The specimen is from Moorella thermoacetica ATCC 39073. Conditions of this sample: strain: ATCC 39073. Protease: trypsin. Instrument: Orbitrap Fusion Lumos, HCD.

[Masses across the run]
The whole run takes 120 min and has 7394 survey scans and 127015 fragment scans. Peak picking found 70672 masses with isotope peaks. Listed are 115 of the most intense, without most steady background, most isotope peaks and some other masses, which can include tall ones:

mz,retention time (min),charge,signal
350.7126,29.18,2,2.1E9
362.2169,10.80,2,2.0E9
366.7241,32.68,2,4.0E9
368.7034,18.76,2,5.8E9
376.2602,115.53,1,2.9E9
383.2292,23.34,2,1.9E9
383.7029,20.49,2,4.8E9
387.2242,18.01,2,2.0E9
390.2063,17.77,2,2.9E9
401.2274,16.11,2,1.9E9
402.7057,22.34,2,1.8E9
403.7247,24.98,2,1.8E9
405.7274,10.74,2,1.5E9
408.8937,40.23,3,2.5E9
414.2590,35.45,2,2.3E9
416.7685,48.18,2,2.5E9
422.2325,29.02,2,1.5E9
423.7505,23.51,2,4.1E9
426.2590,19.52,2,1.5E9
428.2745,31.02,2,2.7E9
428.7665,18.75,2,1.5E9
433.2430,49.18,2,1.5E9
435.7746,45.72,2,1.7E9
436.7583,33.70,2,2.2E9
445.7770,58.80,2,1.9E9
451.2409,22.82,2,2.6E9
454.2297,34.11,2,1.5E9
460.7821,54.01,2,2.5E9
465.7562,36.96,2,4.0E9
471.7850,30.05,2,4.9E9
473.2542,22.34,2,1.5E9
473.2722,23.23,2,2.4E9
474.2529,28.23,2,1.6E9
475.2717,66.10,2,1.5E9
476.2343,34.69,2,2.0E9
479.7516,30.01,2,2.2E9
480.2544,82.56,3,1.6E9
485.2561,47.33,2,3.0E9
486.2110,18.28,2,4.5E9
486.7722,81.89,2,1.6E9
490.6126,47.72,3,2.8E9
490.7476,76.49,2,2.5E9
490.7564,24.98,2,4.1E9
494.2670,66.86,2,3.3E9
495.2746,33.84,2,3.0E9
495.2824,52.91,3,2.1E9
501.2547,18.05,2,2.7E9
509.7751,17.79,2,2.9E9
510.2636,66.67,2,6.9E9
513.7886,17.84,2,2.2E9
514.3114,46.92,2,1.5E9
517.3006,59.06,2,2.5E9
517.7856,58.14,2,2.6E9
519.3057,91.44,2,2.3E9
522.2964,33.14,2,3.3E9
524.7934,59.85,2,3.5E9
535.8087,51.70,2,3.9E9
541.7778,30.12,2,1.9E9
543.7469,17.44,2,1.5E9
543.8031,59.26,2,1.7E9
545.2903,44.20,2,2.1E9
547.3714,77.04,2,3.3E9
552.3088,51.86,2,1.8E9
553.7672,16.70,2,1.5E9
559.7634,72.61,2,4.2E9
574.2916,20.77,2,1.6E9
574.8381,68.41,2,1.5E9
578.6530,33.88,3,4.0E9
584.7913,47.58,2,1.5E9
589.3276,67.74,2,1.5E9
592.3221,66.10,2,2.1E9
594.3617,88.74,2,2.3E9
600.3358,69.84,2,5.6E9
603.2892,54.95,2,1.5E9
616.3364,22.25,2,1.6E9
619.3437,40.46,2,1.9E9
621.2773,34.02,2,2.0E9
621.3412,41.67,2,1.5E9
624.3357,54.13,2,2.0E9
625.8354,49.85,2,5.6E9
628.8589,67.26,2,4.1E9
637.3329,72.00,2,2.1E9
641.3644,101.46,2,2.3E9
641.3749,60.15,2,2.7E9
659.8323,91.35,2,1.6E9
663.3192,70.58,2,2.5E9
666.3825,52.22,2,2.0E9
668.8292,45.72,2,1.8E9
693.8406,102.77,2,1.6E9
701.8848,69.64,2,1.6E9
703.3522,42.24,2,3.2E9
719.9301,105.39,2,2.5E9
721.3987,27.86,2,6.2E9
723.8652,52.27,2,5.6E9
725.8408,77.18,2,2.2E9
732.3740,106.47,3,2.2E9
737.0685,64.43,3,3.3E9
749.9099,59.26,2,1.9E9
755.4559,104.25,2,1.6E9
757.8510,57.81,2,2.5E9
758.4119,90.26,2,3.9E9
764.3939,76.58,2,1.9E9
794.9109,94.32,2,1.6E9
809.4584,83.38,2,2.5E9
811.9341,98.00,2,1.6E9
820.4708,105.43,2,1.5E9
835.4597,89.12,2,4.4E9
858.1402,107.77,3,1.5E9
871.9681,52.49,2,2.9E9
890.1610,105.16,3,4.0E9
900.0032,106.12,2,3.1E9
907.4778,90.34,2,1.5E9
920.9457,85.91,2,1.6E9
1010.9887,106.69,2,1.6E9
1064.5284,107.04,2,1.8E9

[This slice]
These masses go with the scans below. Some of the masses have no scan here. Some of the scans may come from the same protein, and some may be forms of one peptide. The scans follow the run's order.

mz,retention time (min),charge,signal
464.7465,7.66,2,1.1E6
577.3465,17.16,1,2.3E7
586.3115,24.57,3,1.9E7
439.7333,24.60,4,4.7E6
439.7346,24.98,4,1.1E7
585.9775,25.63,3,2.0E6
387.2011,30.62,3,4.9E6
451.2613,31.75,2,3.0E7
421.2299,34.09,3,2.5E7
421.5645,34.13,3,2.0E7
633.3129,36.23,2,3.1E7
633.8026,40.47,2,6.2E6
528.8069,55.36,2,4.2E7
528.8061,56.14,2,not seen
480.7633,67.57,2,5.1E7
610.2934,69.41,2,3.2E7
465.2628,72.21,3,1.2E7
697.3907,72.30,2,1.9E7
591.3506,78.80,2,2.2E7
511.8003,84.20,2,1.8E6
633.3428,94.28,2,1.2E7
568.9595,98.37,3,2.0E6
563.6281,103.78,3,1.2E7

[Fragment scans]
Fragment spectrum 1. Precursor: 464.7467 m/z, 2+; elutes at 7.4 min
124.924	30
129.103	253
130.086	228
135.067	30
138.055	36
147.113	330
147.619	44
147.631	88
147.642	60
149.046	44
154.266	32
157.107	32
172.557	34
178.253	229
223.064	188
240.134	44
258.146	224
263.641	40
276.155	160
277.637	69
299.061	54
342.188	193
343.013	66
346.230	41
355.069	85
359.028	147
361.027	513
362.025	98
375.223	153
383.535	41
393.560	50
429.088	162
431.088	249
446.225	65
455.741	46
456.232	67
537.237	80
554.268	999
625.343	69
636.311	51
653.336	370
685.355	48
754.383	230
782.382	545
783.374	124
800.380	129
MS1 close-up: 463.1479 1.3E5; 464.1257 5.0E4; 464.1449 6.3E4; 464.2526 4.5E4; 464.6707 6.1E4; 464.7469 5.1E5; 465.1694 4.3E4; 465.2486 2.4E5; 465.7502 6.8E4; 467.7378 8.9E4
Match: RANPDVEK (confidence 0.98)
Protein: Hemerythrin HHE cation binding domain protein (Moth_1931, Q2RH59)
Identified fragments:
  129.103 y(1)-H2O+
  130.086 y(1)-NH3+
  147.113 y(1)+
  258.146 y(2)-H2O+
  276.155 y(2)+
  277.637 b(5)++
  342.188 b(3)+
  375.223 y(3)+
  455.741 precursor-H2O++
  456.232 precursor-NH3++
  537.237 b(5)-NH3+
  554.268 b(5)+
  625.343 a(6)+
  636.311 b(6)-NH3+
  653.336 b(6)+
  754.383 a(7)+
  782.382 b(7)+

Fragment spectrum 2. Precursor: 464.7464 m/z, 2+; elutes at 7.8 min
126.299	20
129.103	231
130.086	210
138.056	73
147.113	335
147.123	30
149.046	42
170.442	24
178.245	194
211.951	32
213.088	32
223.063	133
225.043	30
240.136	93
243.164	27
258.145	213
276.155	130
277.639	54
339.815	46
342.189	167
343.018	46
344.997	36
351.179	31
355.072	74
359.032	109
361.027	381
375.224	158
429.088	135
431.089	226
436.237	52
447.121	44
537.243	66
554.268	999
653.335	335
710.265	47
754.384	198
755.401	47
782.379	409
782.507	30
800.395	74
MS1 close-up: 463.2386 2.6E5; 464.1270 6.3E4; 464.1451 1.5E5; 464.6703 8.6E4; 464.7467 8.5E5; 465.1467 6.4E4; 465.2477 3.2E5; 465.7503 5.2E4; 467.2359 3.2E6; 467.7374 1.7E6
Same precursor as scan 1 and at about the same time. Recurring here: scan 1's b(3)+, b(5)+, b(5)++, b(6)+, b(7)+, y(1)+, y(2)+ and y(3)+.
Match: RANPDVEK (confidence 0.98)
Protein: Hemerythrin HHE cation binding domain protein (Moth_1931, Q2RH59)
Identified fragments:
  129.103 y(1)-H2O+
  130.086 y(1)-NH3+
  147.113 y(1)+
  213.088 internal PD
  258.145 y(2)-H2O+
  276.155 y(2)+
  277.639 b(5)++
  342.189 b(3)+
  351.179 y(6)++
  375.224 y(3)+
  537.243 b(5)-NH3+
  554.268 b(5)+
  653.335 b(6)+
  754.384 a(7)+
  782.379 b(7)+

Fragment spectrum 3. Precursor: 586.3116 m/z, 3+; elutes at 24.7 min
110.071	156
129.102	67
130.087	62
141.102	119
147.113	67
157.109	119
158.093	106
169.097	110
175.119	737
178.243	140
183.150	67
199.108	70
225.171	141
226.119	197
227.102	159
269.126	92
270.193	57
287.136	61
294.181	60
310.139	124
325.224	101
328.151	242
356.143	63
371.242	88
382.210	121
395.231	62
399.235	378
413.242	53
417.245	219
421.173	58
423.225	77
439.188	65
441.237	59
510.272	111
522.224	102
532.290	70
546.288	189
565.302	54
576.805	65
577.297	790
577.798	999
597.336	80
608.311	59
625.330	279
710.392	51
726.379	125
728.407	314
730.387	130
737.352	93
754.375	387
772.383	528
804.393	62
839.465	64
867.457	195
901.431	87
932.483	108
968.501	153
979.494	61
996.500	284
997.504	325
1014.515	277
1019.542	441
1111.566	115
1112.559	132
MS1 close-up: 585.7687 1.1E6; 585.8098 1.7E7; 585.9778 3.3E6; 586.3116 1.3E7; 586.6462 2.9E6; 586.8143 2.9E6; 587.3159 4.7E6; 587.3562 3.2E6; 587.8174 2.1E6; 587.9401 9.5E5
Match: APQPETIPGHPVHTFK via the M+1 peak (confidence 0.99)
Protein: Hemerythrin HHE cation binding domain protein (Moth_1931, Q2RH59)
Identified fragments:
  110.071 imm H
  129.102 y(1)-H2O+
  130.087 y(1)-NH3+
  141.102 a(2)+
  147.113 y(1)+
  169.097 b(2)+
  294.181 y(2)+
  395.231 y(3)+
  510.272 y(9)++
  532.290 y(4)+
  710.392 y(6)-H2O+
  728.407 y(6)+
  730.387 y(13)++
  1019.542 y(9)+

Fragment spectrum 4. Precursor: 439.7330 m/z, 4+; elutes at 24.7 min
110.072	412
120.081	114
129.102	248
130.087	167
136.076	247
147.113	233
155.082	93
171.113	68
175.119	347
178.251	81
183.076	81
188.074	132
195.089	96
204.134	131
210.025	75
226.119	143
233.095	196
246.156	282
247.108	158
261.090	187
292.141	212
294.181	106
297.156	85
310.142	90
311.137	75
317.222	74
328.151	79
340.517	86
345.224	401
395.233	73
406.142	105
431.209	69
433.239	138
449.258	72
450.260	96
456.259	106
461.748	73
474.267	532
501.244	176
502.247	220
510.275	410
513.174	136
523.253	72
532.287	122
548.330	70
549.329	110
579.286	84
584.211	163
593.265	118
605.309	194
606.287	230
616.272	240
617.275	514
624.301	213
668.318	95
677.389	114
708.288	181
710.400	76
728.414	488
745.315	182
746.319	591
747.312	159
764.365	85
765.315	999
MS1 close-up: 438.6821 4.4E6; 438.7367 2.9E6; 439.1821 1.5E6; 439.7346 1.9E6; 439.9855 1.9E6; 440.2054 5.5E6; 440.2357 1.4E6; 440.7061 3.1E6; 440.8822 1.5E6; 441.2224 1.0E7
Match: APQPETIPGHPVHTFK (confidence 0.90)
Protein: Hemerythrin HHE cation binding domain protein (Moth_1931, Q2RH59)
Identified fragments:
  110.072 imm H
  120.081 imm F
  129.102 y(1)-H2O+
  130.087 y(1)-NH3+
  147.113 y(1)+
  292.141 internal PGH
  294.181 y(2)+
  297.156 b(3)+
  310.142 internal PET-H2O
  328.151 internal PET
  340.517 y(9)+++
  395.233 y(3)+
  433.239 y(7)++
  461.748 y(8)++
  510.275 y(9)++
  523.253 b(5)+
  532.287 y(4)+
  606.287 b(6)-H2O+
  624.301 b(6)+
  710.400 y(6)-H2O+
  728.414 y(6)+

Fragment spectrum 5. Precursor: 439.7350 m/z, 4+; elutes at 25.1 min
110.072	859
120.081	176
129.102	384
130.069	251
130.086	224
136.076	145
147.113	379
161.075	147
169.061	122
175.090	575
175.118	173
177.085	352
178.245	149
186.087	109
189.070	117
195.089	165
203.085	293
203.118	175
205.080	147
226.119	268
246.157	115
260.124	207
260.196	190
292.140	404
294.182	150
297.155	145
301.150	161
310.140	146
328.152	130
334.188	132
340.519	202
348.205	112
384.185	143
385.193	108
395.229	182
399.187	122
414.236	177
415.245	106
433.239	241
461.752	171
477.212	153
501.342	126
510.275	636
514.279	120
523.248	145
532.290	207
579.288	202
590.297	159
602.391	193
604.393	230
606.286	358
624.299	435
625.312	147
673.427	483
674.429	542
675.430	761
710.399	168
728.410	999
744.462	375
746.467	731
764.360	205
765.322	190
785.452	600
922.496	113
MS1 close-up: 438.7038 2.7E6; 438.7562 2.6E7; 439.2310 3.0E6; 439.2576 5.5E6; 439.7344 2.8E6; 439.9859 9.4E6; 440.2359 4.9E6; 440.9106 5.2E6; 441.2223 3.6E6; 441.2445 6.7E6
The same precursor as scan 4 and at about the same time. Shared peaks include that scan's y(2)+, y(3)+, y(4)+, y(6)+, y(7)++, y(8)++, y(9)++ and y(9)+++.
Match: APQPETIPGHPVHTFK (confidence 0.99)
Protein: Hemerythrin HHE cation binding domain protein (Moth_1931, Q2RH59)
Identified fragments:
  110.072 imm H
  120.081 imm F
  129.102 y(1)-H2O+
  130.086 y(1)-NH3+
  147.113 y(1)+
  292.140 internal PGH
  294.182 y(2)+
  297.155 b(3)+
  310.140 internal PET-H2O
  328.152 internal PET
  334.188 internal HPV
  340.519 y(9)+++
  395.229 y(3)+
  433.239 y(7)++
  461.752 y(8)++
  510.275 y(9)++
  514.279 y(4)-H2O+
  523.248 b(5)+
  532.290 y(4)+
  606.286 b(6)-H2O+
  624.299 b(6)+
  710.399 y(6)-H2O+
  728.410 y(6)+
  922.496 y(8)+
Likely co-fragmented peptide: MAATGAIIK (2+), giving b(2)+ 203.085, y(2)+ 260.196, y(5)+ 501.342, y(6)+ 602.391, y(7)+ 673.427, y(8)+ 744.462

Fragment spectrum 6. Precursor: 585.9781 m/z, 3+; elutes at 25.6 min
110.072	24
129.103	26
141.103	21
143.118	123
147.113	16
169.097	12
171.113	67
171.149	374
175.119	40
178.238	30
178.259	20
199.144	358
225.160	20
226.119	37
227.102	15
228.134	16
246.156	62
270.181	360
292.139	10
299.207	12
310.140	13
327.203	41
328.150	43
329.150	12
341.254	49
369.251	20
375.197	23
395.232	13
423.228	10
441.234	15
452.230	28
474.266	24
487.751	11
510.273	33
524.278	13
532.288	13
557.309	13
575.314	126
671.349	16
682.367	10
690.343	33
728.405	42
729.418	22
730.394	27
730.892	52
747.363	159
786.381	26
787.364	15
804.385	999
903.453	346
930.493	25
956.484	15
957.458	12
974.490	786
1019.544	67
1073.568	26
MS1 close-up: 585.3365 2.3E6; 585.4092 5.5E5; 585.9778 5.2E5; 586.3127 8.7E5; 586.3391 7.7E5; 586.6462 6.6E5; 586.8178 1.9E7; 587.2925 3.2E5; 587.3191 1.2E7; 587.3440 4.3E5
The same neutral mass as scan 5, in a different charge state and at about the same time. The peaks in common include that scan's y(1)+, y(3)+, y(4)+, y(6)+ and y(9)++.
Match: APQPETIPGHPVHTFK (confidence 0.90)
Protein: Hemerythrin HHE cation binding domain protein (Moth_1931, Q2RH59)
Identified fragments:
  110.072 imm H
  129.103 y(1)-H2O+
  141.103 a(2)+
  147.113 y(1)+
  169.097 b(2)+
  395.232 y(3)+
  510.273 y(9)++
  532.288 y(4)+
  728.405 y(6)+
  730.394 y(13)++
  1019.544 y(9)+
Likely co-fragmented peptide: VVAVGGDTVEAR (2+), giving y(1)+ 175.119, b(2)+ 199.144, y(2)+ 246.156, b(3)+ 270.181, b(4)+ 369.251, y(3)+ 375.197, y(4)+ 474.266, y(5)+ 575.314, y(6)+ 690.343, y(7)+ 747.363, y(8)+ 804.385, y(9)+ 903.453, y(10)+ 974.490

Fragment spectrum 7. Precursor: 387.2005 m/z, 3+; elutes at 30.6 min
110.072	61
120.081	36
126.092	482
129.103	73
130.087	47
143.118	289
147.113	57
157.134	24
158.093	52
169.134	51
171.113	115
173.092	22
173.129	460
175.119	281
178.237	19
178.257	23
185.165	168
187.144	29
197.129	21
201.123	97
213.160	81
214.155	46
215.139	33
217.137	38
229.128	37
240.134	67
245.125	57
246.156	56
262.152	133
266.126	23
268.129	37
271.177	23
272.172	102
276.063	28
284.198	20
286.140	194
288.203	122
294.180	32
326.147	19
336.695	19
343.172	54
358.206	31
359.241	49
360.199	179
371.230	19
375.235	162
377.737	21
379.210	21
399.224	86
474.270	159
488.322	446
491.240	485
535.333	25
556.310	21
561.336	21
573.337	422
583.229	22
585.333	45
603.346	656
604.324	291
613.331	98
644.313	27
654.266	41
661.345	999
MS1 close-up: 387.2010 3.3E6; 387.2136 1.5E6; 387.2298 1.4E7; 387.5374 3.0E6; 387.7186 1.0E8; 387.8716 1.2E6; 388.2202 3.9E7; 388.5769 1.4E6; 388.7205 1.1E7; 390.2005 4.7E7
Match: LC[+57.0215]DVHAAVFK (confidence 0.90)
Protein: Hemerythrin HHE cation binding domain protein (Moth_1931, Q2RH59)
Identified fragments:
  110.072 imm H
  120.081 imm F
  129.103 y(1)-H2O+
  130.087 y(1)-NH3+
  147.113 y(1)+
  197.129 y(3)++
  294.180 y(2)+
  336.695 y(6)++
Likely co-fragmented peptide: LGLMNAR (2+), giving b(2)+ 171.113, y(1)+ 175.119, y(2)+ 246.156, b(3)+ 284.198, y(3)+ 360.199, y(4)+ 491.240, y(5)+ 604.324, y(6)+ 661.345

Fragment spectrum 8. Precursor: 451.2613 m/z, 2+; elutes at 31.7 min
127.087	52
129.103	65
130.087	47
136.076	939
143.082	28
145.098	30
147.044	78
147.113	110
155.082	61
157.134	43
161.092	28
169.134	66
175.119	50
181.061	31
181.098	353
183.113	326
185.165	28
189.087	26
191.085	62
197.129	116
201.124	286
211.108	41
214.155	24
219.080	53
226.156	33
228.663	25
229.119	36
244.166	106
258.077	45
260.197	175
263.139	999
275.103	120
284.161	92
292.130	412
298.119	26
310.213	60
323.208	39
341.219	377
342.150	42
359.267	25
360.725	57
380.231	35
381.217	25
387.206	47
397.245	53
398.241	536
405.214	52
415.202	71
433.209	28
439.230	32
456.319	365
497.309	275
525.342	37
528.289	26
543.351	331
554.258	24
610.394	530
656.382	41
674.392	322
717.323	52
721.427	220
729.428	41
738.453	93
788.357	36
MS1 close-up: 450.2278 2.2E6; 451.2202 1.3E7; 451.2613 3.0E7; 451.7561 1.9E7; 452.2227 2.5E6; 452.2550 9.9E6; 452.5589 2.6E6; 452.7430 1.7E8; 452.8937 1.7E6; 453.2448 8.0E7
Match: YQIVGPPK (confidence 0.99)
Protein: Hemerythrin HHE cation binding domain protein (Moth_1931, Q2RH59)
Identified fragments:
  127.087 internal GP-CO
  129.103 y(1)-H2O+
  130.087 y(1)-NH3+
  136.076 imm Y
  147.113 y(1)+
  155.082 internal GP
  226.156 y(2)-H2O+
  244.166 y(2)+
  275.103 b(2)-NH3+
  292.130 b(2)+
  323.208 y(3)-H2O+
  341.219 y(3)+
  380.231 y(4)-H2O+
  381.217 y(4)-NH3+
  387.206 b(3)-H2O+
  398.241 y(4)+
  405.214 b(3)+
  497.309 y(5)+
  610.394 y(6)+
  721.427 y(7)-NH3+
  738.453 y(7)+
Likely co-fragmented peptide: EVMSPVIK (2+), giving b(2)+ 229.119, y(2)+ 260.197, y(3)+ 359.267, y(4)+ 456.319, y(5)+ 543.351, y(6)+ 674.392

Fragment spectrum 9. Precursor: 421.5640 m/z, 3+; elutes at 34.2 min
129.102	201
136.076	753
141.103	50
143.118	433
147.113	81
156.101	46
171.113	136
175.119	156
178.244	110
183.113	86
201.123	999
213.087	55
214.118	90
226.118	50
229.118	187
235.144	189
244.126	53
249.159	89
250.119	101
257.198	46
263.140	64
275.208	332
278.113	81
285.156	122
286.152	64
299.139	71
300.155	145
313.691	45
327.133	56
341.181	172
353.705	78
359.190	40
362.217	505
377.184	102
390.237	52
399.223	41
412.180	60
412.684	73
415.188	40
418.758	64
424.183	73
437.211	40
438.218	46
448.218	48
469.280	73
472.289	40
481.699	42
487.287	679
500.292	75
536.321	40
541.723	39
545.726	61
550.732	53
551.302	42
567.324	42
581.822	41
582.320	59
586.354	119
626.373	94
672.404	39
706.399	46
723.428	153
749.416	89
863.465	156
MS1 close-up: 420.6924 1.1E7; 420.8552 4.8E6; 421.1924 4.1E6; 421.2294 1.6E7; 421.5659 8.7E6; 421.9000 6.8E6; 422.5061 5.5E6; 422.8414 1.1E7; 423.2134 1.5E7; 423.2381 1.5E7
Match: DLAVNYVPDKK via the M+1 peak (confidence 0.99)
Protein: Hemerythrin HHE cation binding domain protein (Moth_1931, Q2RH59)
Identified fragments:
  129.102 y(1)-H2O+
  136.076 imm Y
  143.118 internal AV-CO
  147.113 y(1)+
  171.113 internal AV
  201.123 a(2)+
  213.087 internal PD
  214.118 internal VN
  229.118 b(2)+
  235.144 y(4)-H2O++
  250.119 internal NY-CO
  257.198 y(2)-H2O+
  263.140 internal YV
  275.208 y(2)+
  278.113 internal NY
  285.156 internal AVN
  300.155 b(3)+
  341.181 internal PDK
  377.184 internal VNY
  390.237 y(3)+
  399.223 b(4)+
  448.218 internal AVNY
  469.280 y(4)-H2O+
  487.287 y(4)+
  586.354 y(5)+
  749.416 y(6)+
  863.465 y(7)+

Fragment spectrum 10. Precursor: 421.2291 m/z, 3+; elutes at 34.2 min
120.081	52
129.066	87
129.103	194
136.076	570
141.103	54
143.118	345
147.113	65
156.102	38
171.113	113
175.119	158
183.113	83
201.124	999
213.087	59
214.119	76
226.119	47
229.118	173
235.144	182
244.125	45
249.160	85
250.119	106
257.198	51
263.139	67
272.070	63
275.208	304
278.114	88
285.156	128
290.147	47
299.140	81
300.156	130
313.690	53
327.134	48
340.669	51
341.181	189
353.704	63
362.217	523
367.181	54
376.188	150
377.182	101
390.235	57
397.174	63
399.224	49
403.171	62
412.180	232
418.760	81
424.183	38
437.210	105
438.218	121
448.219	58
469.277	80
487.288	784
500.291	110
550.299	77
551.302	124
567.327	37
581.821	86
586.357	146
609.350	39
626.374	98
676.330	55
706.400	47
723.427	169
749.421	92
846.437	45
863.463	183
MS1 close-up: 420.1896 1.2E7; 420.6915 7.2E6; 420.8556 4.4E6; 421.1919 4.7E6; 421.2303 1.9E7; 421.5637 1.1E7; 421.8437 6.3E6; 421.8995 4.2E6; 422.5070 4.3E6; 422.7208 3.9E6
Match: DLAVNYVPDKK (confidence 0.90)
Protein: Hemerythrin HHE cation binding domain protein (Moth_1931, Q2RH59)
Identified fragments:
  129.103 y(1)-H2O+
  136.076 imm Y
  143.118 internal AV-CO
  147.113 y(1)+
  171.113 internal AV
  201.124 a(2)+
  213.087 internal PD
  214.119 internal VN
  229.118 b(2)+
  235.144 y(4)-H2O++
  250.119 internal NY-CO
  257.198 y(2)-H2O+
  263.139 internal YV
  275.208 y(2)+
  278.114 internal NY
  285.156 internal AVN
  300.156 b(3)+
  341.181 internal PDK
  377.182 internal VNY
  390.235 y(3)+
  399.224 b(4)+
  448.219 internal AVNY
  469.277 y(4)-H2O+
  487.288 y(4)+
  586.357 y(5)+
  676.330 b(6)+
  749.421 y(6)+
  846.437 y(7)-NH3+
  863.463 y(7)+

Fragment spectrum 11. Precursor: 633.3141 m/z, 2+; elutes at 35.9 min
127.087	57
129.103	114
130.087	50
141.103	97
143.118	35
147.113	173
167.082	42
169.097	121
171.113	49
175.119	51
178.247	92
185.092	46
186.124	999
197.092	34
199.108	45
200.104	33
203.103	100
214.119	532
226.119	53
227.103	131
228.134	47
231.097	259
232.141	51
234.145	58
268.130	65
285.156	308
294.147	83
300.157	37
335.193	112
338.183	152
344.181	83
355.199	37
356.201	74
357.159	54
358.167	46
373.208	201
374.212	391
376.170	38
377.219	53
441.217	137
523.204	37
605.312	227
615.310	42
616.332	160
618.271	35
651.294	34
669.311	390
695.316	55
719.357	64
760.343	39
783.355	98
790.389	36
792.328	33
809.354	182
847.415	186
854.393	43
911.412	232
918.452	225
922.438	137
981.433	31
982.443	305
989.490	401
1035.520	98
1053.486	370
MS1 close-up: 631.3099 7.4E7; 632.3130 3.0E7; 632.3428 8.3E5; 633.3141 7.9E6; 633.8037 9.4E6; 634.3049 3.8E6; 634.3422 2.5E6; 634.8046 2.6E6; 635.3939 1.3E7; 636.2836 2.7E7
Match: TELLNNQDYR (confidence 0.90)
Protein: Hemerythrin HHE cation binding domain protein (Moth_1931, Q2RH59)
Identified fragments:
  175.119 y(1)+
  203.103 a(2)+
  231.097 b(2)+
  338.183 y(2)+
  344.181 b(3)+
  695.316 y(5)+
  792.328 y(6)-NH3+
  809.354 y(6)+
  911.412 b(8)-NH3+
  922.438 y(7)+
  1035.520 y(8)+

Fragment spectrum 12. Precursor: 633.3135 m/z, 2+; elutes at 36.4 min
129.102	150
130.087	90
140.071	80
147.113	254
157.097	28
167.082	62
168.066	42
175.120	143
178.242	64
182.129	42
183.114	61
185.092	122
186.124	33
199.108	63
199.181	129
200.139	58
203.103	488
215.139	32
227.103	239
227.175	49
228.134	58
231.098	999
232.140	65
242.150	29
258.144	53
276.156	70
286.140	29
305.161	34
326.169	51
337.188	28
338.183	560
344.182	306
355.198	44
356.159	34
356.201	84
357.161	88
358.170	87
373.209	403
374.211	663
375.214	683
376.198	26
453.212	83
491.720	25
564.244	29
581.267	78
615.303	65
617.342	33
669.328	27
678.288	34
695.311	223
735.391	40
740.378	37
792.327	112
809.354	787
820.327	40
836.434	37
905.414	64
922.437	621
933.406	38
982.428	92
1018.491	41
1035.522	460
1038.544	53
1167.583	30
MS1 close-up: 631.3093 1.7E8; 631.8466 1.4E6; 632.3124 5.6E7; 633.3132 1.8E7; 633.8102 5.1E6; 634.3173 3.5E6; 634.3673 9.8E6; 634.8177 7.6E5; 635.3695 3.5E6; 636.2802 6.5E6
Same precursor as scan 11. The peaks in common include that scan's b(2)+, b(3)+, y(1)+, y(2)+, y(5)+, y(6)+, y(7)+ and y(8)+.
Match: TELLNNQDYR (confidence 0.99)
Protein: Hemerythrin HHE cation binding domain protein (Moth_1931, Q2RH59)
Identified fragments:
  175.120 y(1)+
  199.181 internal LL-CO
  200.139 internal LN-CO
  203.103 a(2)+
  227.175 internal LL
  228.134 internal LN
  231.098 b(2)+
  326.169 b(3)-H2O+
  338.183 y(2)+
  344.182 b(3)+
  453.212 y(3)+
  564.244 y(4)-NH3+
  581.267 y(4)+
  678.288 y(5)-NH3+
  695.311 y(5)+
  792.327 y(6)-NH3+
  809.354 y(6)+
  905.414 y(7)-NH3+
  922.437 y(7)+
  1018.491 y(8)-NH3+
  1035.522 y(8)+

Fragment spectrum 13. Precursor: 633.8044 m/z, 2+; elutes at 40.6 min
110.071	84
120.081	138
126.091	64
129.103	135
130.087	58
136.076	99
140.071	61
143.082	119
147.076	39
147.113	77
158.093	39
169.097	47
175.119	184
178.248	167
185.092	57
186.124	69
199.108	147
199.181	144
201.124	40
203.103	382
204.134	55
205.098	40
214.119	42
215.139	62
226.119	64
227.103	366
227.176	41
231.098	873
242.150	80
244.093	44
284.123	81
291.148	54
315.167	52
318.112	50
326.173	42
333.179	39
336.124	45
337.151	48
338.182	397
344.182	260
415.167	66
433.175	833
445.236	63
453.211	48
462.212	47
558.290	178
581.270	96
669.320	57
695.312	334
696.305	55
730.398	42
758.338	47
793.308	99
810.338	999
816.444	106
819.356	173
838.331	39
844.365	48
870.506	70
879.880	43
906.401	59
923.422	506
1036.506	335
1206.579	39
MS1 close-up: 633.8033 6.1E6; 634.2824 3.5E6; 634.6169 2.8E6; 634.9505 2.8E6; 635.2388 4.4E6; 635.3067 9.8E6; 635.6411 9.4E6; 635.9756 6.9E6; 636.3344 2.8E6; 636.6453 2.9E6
Compared with scan 11, the neutral mass is about 0.98 Da heavier. Recurring here: that scan's b(2)+, b(3)+, y(1)+, y(2)+ and y(5)+. Moved by the same mass: that scan's y(6)+ to 810.338, y(7)+ to 923.422, y(8)+ to 1036.506.
Match: TELLN[+0.9840]NQDYR (confidence 0.85) / TELLNN[+0.9840]QDYR (confidence 0.15)
Localization is not certain.
Protein: Hemerythrin HHE cation binding domain protein (Moth_1931, Q2RH59)
Identified fragments for the first candidate:
  136.076 imm Y
  158.093 y(1)-NH3+
  175.119 y(1)+
  199.181 internal LL-CO
  203.103 a(2)+
  227.176 internal LL
  231.098 b(2)+
  244.093 internal QD
  326.173 b(3)-H2O+
  338.182 y(2)+
  344.182 b(3)+
  453.211 y(3)+
  462.212 y(7)++
  581.270 y(4)+
  695.312 y(5)+
  793.308 y(6)-NH3+
  810.338 y(6)+
  906.401 y(7)-NH3+
  923.422 y(7)+
  1036.506 y(8)+

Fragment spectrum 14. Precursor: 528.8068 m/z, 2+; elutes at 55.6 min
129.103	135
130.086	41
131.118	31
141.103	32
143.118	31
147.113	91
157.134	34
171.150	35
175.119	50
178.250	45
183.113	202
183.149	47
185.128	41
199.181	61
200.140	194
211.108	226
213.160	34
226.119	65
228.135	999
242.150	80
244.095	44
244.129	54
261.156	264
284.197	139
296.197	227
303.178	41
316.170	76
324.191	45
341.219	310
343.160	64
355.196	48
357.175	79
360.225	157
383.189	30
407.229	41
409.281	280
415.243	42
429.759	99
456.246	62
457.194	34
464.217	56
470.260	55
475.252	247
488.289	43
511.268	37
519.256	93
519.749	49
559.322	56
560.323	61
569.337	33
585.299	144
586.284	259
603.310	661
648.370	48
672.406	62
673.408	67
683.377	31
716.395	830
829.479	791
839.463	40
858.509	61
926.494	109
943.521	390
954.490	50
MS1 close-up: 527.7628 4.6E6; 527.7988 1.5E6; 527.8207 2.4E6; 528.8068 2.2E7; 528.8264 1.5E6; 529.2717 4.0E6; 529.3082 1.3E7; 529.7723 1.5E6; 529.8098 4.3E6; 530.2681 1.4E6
Match: LNLLQDVNK (confidence 0.99)
Protein: Hemerythrin HHE cation binding domain protein (Moth_1931, Q2RH59)
Identified fragments:
  129.103 y(1)-H2O+
  130.086 y(1)-NH3+
  147.113 y(1)+
  200.140 a(2)+
  211.108 b(2)-NH3+
  228.135 b(2)+
  242.150 internal LQ
  244.095 internal QD
  244.129 y(2)-NH3+
  261.156 y(2)+
  324.191 b(3)-NH3+
  341.219 b(3)+
  343.160 internal QDV
  357.175 internal LQD
  360.225 y(3)+
  415.243 y(7)++
  456.246 internal LQDV
  470.260 internal LLQD
  475.252 y(4)+
  585.299 y(5)-H2O+
  586.284 y(5)-NH3+
  603.310 y(5)+
  716.395 y(6)+
  829.479 y(7)+
  926.494 y(8)-NH3+
  943.521 y(8)+
Likely co-fragmented peptide: VVPILQPYK (2+), giving b(3)+ 296.197, y(3)+ 407.229, b(4)+ 409.281, y(5)+ 648.370, y(7)+ 858.509

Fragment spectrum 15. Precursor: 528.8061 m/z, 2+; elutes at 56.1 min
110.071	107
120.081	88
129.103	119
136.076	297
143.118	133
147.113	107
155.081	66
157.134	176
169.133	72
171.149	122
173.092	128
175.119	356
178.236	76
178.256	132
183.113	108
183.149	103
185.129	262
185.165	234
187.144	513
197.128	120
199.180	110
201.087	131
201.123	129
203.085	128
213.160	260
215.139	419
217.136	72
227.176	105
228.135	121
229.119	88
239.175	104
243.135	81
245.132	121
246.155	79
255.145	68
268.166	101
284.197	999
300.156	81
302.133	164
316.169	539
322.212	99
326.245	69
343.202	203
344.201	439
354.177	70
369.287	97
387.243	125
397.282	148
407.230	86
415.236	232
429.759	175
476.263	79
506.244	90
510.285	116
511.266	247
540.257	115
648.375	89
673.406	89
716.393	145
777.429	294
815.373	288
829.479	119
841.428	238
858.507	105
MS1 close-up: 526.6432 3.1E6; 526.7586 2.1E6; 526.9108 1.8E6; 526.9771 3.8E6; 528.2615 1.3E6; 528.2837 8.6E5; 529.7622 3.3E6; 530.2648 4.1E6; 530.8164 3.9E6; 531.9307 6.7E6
Same precursor as scan 14. Shared peaks include scan 14's b(2)+, y(1)+, y(6)+ and y(7)+.
Match: LNLLQDVNK (confidence 0.90)
Protein: Hemerythrin HHE cation binding domain protein (Moth_1931, Q2RH59)
Identified fragments:
  129.103 y(1)-H2O+
  147.113 y(1)+
  228.135 b(2)+
  343.202 y(3)-NH3+
  716.393 y(6)+
  829.479 y(7)+

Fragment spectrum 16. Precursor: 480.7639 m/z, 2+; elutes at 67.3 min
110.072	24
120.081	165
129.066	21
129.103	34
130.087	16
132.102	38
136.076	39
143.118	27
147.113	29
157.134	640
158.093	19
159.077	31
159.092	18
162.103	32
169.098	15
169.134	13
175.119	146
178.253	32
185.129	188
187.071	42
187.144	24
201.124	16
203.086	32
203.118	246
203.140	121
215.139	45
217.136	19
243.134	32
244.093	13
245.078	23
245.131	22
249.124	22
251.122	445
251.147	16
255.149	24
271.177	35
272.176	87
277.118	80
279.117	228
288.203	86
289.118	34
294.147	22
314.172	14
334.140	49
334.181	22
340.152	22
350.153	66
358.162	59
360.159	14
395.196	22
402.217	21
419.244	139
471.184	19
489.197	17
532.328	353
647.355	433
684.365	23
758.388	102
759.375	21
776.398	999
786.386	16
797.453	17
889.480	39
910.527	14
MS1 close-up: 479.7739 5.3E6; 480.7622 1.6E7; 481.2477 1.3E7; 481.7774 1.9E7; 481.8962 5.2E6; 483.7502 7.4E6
Match: ALEDLMIR (confidence 0.50) / ALEDLMLR (confidence 0.50)
The I/L forms fit the peaks equally well.
Protein: Hemerythrin HHE cation binding domain protein (Moth_1931, Q2RH59)
Identified fragments for the first candidate:
  157.134 a(2)+
  158.093 y(1)-NH3+
  175.119 y(1)+
  185.129 b(2)+
  215.139 internal LE-CO
  217.136 internal LM-CO
  243.134 internal LE
  245.078 internal ED
  245.131 internal LM
  271.177 y(2)-NH3+
  288.203 y(2)+
  314.172 b(3)+
  340.152 internal LED-H2O
  358.162 internal LED
  360.159 internal DLM
  402.217 y(3)-NH3+
  419.244 y(3)+
  532.328 y(4)+
  647.355 y(5)+
  758.388 y(6)-H2O+
  759.375 y(6)-NH3+
  776.398 y(6)+
  889.480 y(7)+

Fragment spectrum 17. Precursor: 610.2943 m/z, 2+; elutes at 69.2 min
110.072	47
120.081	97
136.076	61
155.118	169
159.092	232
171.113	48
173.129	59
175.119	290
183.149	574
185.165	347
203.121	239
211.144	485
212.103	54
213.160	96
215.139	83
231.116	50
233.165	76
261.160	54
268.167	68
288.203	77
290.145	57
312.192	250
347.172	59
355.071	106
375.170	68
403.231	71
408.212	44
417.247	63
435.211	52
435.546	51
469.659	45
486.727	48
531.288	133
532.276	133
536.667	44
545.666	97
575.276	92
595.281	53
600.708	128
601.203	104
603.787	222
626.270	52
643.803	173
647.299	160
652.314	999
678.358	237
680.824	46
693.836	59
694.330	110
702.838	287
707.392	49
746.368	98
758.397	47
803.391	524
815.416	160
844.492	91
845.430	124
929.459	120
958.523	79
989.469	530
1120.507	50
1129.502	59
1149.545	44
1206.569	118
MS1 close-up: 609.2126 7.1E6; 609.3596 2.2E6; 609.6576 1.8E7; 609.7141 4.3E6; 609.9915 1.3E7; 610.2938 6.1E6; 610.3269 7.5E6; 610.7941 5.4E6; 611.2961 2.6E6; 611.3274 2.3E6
Match: VMWGVDDEIR (confidence 0.99)
Protein: Hemerythrin HHE cation binding domain protein (Moth_1931, Q2RH59)
Identified fragments:
  159.092 imm W
  175.119 y(1)+
  203.121 a(2)+
  231.116 b(2)+
  288.203 y(2)+
  417.247 y(3)+
  486.727 y(8)-NH3++
  532.276 y(4)+
  647.299 y(5)+
  746.368 y(6)+
  803.391 y(7)+
  989.469 y(8)+
  1120.507 y(9)+
Likely co-fragmented peptide: VLPLTPGGYNHFQLDR (3+), giving b(2)+ 213.160, y(2)+ 290.145, y(3)+ 403.231, y(4)+ 531.288, y(5)+ 678.358, y(6)+ 815.416, y(7)+ 929.459, y(9)+ 1149.545, y(10)+ 1206.569

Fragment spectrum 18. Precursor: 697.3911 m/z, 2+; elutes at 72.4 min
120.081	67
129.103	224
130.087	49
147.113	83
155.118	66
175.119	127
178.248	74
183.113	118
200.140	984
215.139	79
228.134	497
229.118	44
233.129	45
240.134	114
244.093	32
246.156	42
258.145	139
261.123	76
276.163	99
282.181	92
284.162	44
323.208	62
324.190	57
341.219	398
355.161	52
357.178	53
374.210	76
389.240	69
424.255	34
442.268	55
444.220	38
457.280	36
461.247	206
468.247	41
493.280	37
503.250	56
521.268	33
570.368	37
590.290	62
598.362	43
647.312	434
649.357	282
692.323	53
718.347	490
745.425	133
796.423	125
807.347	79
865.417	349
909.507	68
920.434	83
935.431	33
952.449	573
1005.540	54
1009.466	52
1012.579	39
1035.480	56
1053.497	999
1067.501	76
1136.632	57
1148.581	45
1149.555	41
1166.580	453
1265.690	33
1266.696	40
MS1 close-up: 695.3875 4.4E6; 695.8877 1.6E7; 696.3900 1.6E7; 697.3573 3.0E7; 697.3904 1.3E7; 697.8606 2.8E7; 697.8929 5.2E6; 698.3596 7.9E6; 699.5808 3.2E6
Match: KENLLFPYLEK (confidence 0.99)
Protein: Hemerythrin HHE cation binding domain protein (Moth_1931, Q2RH59)
Identified fragments:
  120.081 imm F
  129.103 y(1)-H2O+
  130.087 y(1)-NH3+
  147.113 y(1)+
  240.134 b(2)-H2O+
  258.145 b(2)+
  355.161 b(3)-NH3+
  389.240 y(3)+
  468.247 b(4)-NH3+
  598.362 b(5)+
  649.357 y(5)+
  745.425 b(6)+
  796.423 y(6)+
  909.507 y(7)+
  1005.540 b(8)+
  1136.632 y(9)+
  1265.690 y(10)+
  1266.696 y(10)+ 13C
Likely co-fragmented peptide: NLLTSFAGESQAR (2+), giving y(1)+ 175.119, b(2)+ 228.134, y(2)+ 246.156, b(3)+ 341.219, b(4)+ 442.268, y(4)+ 461.247, y(5)+ 590.290, y(6)+ 647.312, y(7)+ 718.347, y(8)+ 865.417, y(9)+ 952.449, y(10)+ 1053.497, y(11)+ 1166.580

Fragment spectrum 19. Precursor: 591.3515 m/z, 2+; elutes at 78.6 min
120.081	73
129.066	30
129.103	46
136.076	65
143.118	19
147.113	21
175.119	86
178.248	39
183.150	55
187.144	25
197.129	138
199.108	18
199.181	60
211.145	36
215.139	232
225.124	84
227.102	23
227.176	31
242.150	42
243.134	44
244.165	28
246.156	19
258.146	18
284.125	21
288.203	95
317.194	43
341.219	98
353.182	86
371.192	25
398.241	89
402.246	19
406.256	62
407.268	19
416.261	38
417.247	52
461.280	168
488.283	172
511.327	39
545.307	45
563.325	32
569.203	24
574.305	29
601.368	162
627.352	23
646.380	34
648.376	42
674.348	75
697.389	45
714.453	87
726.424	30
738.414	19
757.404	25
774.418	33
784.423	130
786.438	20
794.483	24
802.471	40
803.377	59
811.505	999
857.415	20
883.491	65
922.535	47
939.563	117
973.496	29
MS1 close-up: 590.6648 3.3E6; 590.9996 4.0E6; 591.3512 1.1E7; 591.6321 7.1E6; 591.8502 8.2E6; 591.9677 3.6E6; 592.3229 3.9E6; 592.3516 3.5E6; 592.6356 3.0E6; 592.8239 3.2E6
Match: EIQPLLAELR (confidence 0.99)
Protein: Hemerythrin HHE cation binding domain protein (Moth_1931, Q2RH59)
Identified fragments:
  175.119 y(1)+
  183.150 internal PL-CO
  199.181 internal LL-CO
  211.145 internal PL
  215.139 a(2)+
  225.124 b(2)-H2O+
  227.176 internal LL
  242.150 internal IQ
  243.134 b(2)+
  288.203 y(2)+
  353.182 b(3)-H2O+
  371.192 b(3)+
  406.256 y(7)++
  417.247 y(3)+
  461.280 y(8)-H2O++
  488.283 y(4)+
  563.325 b(5)-H2O+
  601.368 y(5)+
  714.453 y(6)+
  794.483 y(7)-NH3+
  811.505 y(7)+
  922.535 y(8)-NH3+
  939.563 y(8)+

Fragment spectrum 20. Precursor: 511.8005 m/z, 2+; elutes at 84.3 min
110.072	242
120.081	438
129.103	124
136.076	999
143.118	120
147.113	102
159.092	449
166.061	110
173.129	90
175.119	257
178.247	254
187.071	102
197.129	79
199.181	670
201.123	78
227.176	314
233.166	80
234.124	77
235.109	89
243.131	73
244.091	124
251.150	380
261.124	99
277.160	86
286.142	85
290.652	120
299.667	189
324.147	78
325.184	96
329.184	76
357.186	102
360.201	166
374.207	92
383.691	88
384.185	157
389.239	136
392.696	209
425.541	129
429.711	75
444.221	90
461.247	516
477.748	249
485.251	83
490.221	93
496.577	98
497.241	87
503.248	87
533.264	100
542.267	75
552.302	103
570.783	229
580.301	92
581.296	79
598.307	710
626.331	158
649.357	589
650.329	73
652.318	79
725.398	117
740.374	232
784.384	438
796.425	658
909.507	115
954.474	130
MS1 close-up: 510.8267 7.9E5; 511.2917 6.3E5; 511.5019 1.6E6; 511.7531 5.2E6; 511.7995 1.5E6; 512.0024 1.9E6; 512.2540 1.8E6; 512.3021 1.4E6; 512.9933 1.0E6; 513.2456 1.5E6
Against scan 18, this peptide measures about 371.18 Da lighter. Shared peaks include that scan's y(1)+, y(3)+, y(5)+, y(6)+ and y(7)+. Shifted by that mass: scan 18's b(5)+ to 227.176 (b(2)+ here).
Match: LLFPYLEK (confidence 0.99)
Protein: Hemerythrin HHE cation binding domain protein (Moth_1931, Q2RH59)
Identified fragments:
  120.081 imm F
  129.103 y(1)-H2O+
  136.076 imm Y
  147.113 y(1)+
  199.181 a(2)+
  227.176 b(2)+
  325.184 y(5)++
  374.207 internal PYL
  389.239 y(3)+
  503.248 internal PYLE
  552.302 y(4)+
  649.357 y(5)+
  796.425 y(6)+
  909.507 y(7)+

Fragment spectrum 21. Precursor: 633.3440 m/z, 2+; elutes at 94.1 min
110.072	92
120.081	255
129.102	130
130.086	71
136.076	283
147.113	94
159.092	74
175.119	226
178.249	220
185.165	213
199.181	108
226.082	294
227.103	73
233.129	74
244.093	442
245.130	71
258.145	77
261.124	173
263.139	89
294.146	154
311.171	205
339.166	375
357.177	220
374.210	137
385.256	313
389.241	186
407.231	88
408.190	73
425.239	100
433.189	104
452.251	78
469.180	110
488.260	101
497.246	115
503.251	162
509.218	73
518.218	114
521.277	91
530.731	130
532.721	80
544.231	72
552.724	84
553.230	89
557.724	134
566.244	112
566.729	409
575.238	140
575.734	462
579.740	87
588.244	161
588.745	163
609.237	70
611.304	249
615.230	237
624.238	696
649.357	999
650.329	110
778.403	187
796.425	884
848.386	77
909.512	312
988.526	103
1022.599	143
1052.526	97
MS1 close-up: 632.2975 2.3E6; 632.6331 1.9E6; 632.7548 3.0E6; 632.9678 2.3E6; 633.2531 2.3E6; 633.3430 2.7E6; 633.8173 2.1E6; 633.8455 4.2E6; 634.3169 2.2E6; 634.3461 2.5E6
Compared with scan 18, this peptide measures about 128.09 Da lighter. Shared peaks include that scan's y(1)+, y(3)+, y(5)+, y(6)+ and y(7)+.
Match: ENLLFPYLEK (confidence 0.99)
Protein: Hemerythrin HHE cation binding domain protein (Moth_1931, Q2RH59)
Identified fragments:
  120.081 imm F
  129.102 y(1)-H2O+
  130.086 y(1)-NH3+
  136.076 imm Y
  147.113 y(1)+
  226.082 b(2)-H2O+
  233.129 internal PY-CO
  244.093 b(2)+
  245.130 internal FP
  258.145 y(2)-H2O+
  261.124 internal PY
  339.166 b(3)-H2O+
  357.177 b(3)+
  374.210 internal PYL
  389.241 y(3)+
  408.190 internal FPY
  452.251 b(4)-H2O+
  503.251 internal PYLE
  521.277 internal LFPY
  649.357 y(5)+
  796.425 y(6)+
  909.512 y(7)+
  1022.599 y(8)+

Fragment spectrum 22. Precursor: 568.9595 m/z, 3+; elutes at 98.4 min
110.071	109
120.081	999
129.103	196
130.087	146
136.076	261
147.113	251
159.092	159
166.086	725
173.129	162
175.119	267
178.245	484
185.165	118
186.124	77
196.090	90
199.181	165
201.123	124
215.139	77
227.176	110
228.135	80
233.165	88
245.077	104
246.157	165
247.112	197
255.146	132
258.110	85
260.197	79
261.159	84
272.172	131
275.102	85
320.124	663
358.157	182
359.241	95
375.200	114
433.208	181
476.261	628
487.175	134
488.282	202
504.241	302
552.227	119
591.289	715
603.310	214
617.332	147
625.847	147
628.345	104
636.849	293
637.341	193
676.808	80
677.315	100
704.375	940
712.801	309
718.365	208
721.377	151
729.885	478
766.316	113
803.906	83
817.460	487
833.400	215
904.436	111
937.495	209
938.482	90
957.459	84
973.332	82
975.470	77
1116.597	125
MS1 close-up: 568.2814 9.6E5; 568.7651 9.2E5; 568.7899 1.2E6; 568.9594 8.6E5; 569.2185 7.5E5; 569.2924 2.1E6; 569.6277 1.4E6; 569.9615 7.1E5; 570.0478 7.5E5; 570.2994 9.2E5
Match: VM[+15.9949]WGVDDEIRDLLK (confidence 0.90)
Protein: Hemerythrin HHE cation binding domain protein (Moth_1931, Q2RH59)
Identified fragments:
  129.103 y(1)-H2O+
  130.087 y(1)-NH3+
  147.113 y(1)+
  159.092 imm W
  247.112 b(2)+
  260.197 y(2)+
  636.849 y(11)++
  721.377 y(12)-NH3++
  729.885 y(12)++
  1116.597 y(9)+
Likely co-fragmented peptide: DGFLLDGFPR (2+), giving y(1)+ 175.119, y(2)+ 272.172, b(3)+ 320.124, b(4)+ 433.208, y(4)+ 476.261, y(5)+ 591.289, y(6)+ 704.375, y(7)+ 817.460

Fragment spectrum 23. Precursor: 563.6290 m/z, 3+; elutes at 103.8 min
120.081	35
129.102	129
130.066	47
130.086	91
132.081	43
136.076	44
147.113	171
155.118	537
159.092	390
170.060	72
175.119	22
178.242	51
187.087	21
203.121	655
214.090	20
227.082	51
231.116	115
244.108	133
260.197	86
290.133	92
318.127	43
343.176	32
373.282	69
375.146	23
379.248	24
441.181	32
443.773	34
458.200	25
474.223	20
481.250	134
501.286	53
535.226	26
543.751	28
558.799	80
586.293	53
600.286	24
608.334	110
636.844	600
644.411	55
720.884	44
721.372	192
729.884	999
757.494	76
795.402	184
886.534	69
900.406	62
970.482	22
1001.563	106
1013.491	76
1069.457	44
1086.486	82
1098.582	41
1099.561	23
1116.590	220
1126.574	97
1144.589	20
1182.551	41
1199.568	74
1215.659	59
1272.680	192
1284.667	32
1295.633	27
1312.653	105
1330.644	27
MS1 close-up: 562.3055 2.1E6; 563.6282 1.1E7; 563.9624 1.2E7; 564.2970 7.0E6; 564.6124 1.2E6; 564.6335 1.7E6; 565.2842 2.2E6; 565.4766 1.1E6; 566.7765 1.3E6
Relative to scan 22, the neutral mass is about 15.99 Da lighter. Shared peaks include scan 22's y(1)+, y(2)+, y(9)+, y(11)++ and y(12)++. Shifted by that mass: scan 22's b(2)+ to 231.116.
Match: VMWGVDDEIRDLLK (confidence 0.99)
Protein: Hemerythrin HHE cation binding domain protein (Moth_1931, Q2RH59)
Identified fragments:
  129.102 y(1)-H2O+
  130.086 y(1)-NH3+
  147.113 y(1)+
  159.092 imm W
  203.121 a(2)+
  231.116 b(2)+
  244.108 internal WG
  260.197 y(2)+
  290.133 internal MW-CO
  318.127 internal MW
  343.176 internal WGV
  373.282 y(3)+
  375.146 internal MWG
  379.248 y(6)++
  443.773 y(7)++
  474.223 b(4)+
  501.286 y(8)++
  558.799 y(9)++
  608.334 y(10)++
  636.844 y(11)++
  644.411 y(5)+
  720.884 y(12)-H2O++
  721.372 y(12)-NH3++
  729.884 y(12)++
  757.494 y(6)+
  795.402 y(13)++
  886.534 y(7)+
  1001.563 y(8)+
  1098.582 y(9)-H2O+
  1099.561 y(9)-NH3+
  1116.590 y(9)+
  1215.659 y(10)+
  1272.680 y(11)+

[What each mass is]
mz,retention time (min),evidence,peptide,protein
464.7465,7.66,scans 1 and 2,RANPDVEK,Hemerythrin HHE cation binding domain protein (Q2RH59)
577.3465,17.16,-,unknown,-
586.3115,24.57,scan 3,APQPETIPGHPVHTFK via the M+1 peak,Hemerythrin HHE cation binding domain protein (Q2RH59)
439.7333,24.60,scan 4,APQPETIPGHPVHTFK,Hemerythrin HHE cation binding domain protein (Q2RH59)
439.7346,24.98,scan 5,APQPETIPGHPVHTFK,Hemerythrin HHE cation binding domain protein (Q2RH59)
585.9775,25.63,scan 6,APQPETIPGHPVHTFK,Hemerythrin HHE cation binding domain protein (Q2RH59)
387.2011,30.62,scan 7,LC[+57.0215]DVHAAVFK,Hemerythrin HHE cation binding domain protein (Q2RH59)
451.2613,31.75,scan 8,YQIVGPPK,Hemerythrin HHE cation binding domain protein (Q2RH59)
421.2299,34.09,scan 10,DLAVNYVPDKK,Hemerythrin HHE cation binding domain protein (Q2RH59)
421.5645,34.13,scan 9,DLAVNYVPDKK via the M+1 peak,Hemerythrin HHE cation binding domain protein (Q2RH59)
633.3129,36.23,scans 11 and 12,TELLNNQDYR,Hemerythrin HHE cation binding domain protein (Q2RH59)
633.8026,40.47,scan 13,TELLN[+0.9840]NQDYR (site uncertain),Hemerythrin HHE cation binding domain protein (Q2RH59)
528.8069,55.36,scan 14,LNLLQDVNK,Hemerythrin HHE cation binding domain protein (Q2RH59)
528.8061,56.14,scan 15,LNLLQDVNK,Hemerythrin HHE cation binding domain protein (Q2RH59)
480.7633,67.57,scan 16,ALEDLMIR (I or L uncertain),Hemerythrin HHE cation binding domain protein (Q2RH59)
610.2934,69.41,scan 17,VMWGVDDEIR,Hemerythrin HHE cation binding domain protein (Q2RH59)
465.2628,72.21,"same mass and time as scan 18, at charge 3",KENLLFPYLEK,Hemerythrin HHE cation binding domain protein (Q2RH59)
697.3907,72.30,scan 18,KENLLFPYLEK,Hemerythrin HHE cation binding domain protein (Q2RH59)
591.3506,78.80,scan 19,EIQPLLAELR,Hemerythrin HHE cation binding domain protein (Q2RH59)
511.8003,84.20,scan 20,LLFPYLEK,Hemerythrin HHE cation binding domain protein (Q2RH59)
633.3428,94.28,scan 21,ENLLFPYLEK,Hemerythrin HHE cation binding domain protein (Q2RH59)
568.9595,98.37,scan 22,VM[+15.9949]WGVDDEIRDLLK,Hemerythrin HHE cation binding domain protein (Q2RH59)
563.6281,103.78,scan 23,VMWGVDDEIRDLLK,Hemerythrin HHE cation binding domain protein (Q2RH59)

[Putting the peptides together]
- Scans 1, 2, 3, 4, 5, 6, 7, 8, 9, 10, 11, 12, 13, 14, 15, 16, 17, 18, 19, 20, 21, 22 and 23: 14 peptides of Hemerythrin HHE cation binding domain protein (Moth_1931, Q2RH59). These scans cover residues 2-11, 67-76, 82-97, 102-127, 137-145, 150-182 and 186-196 of its 407 residues.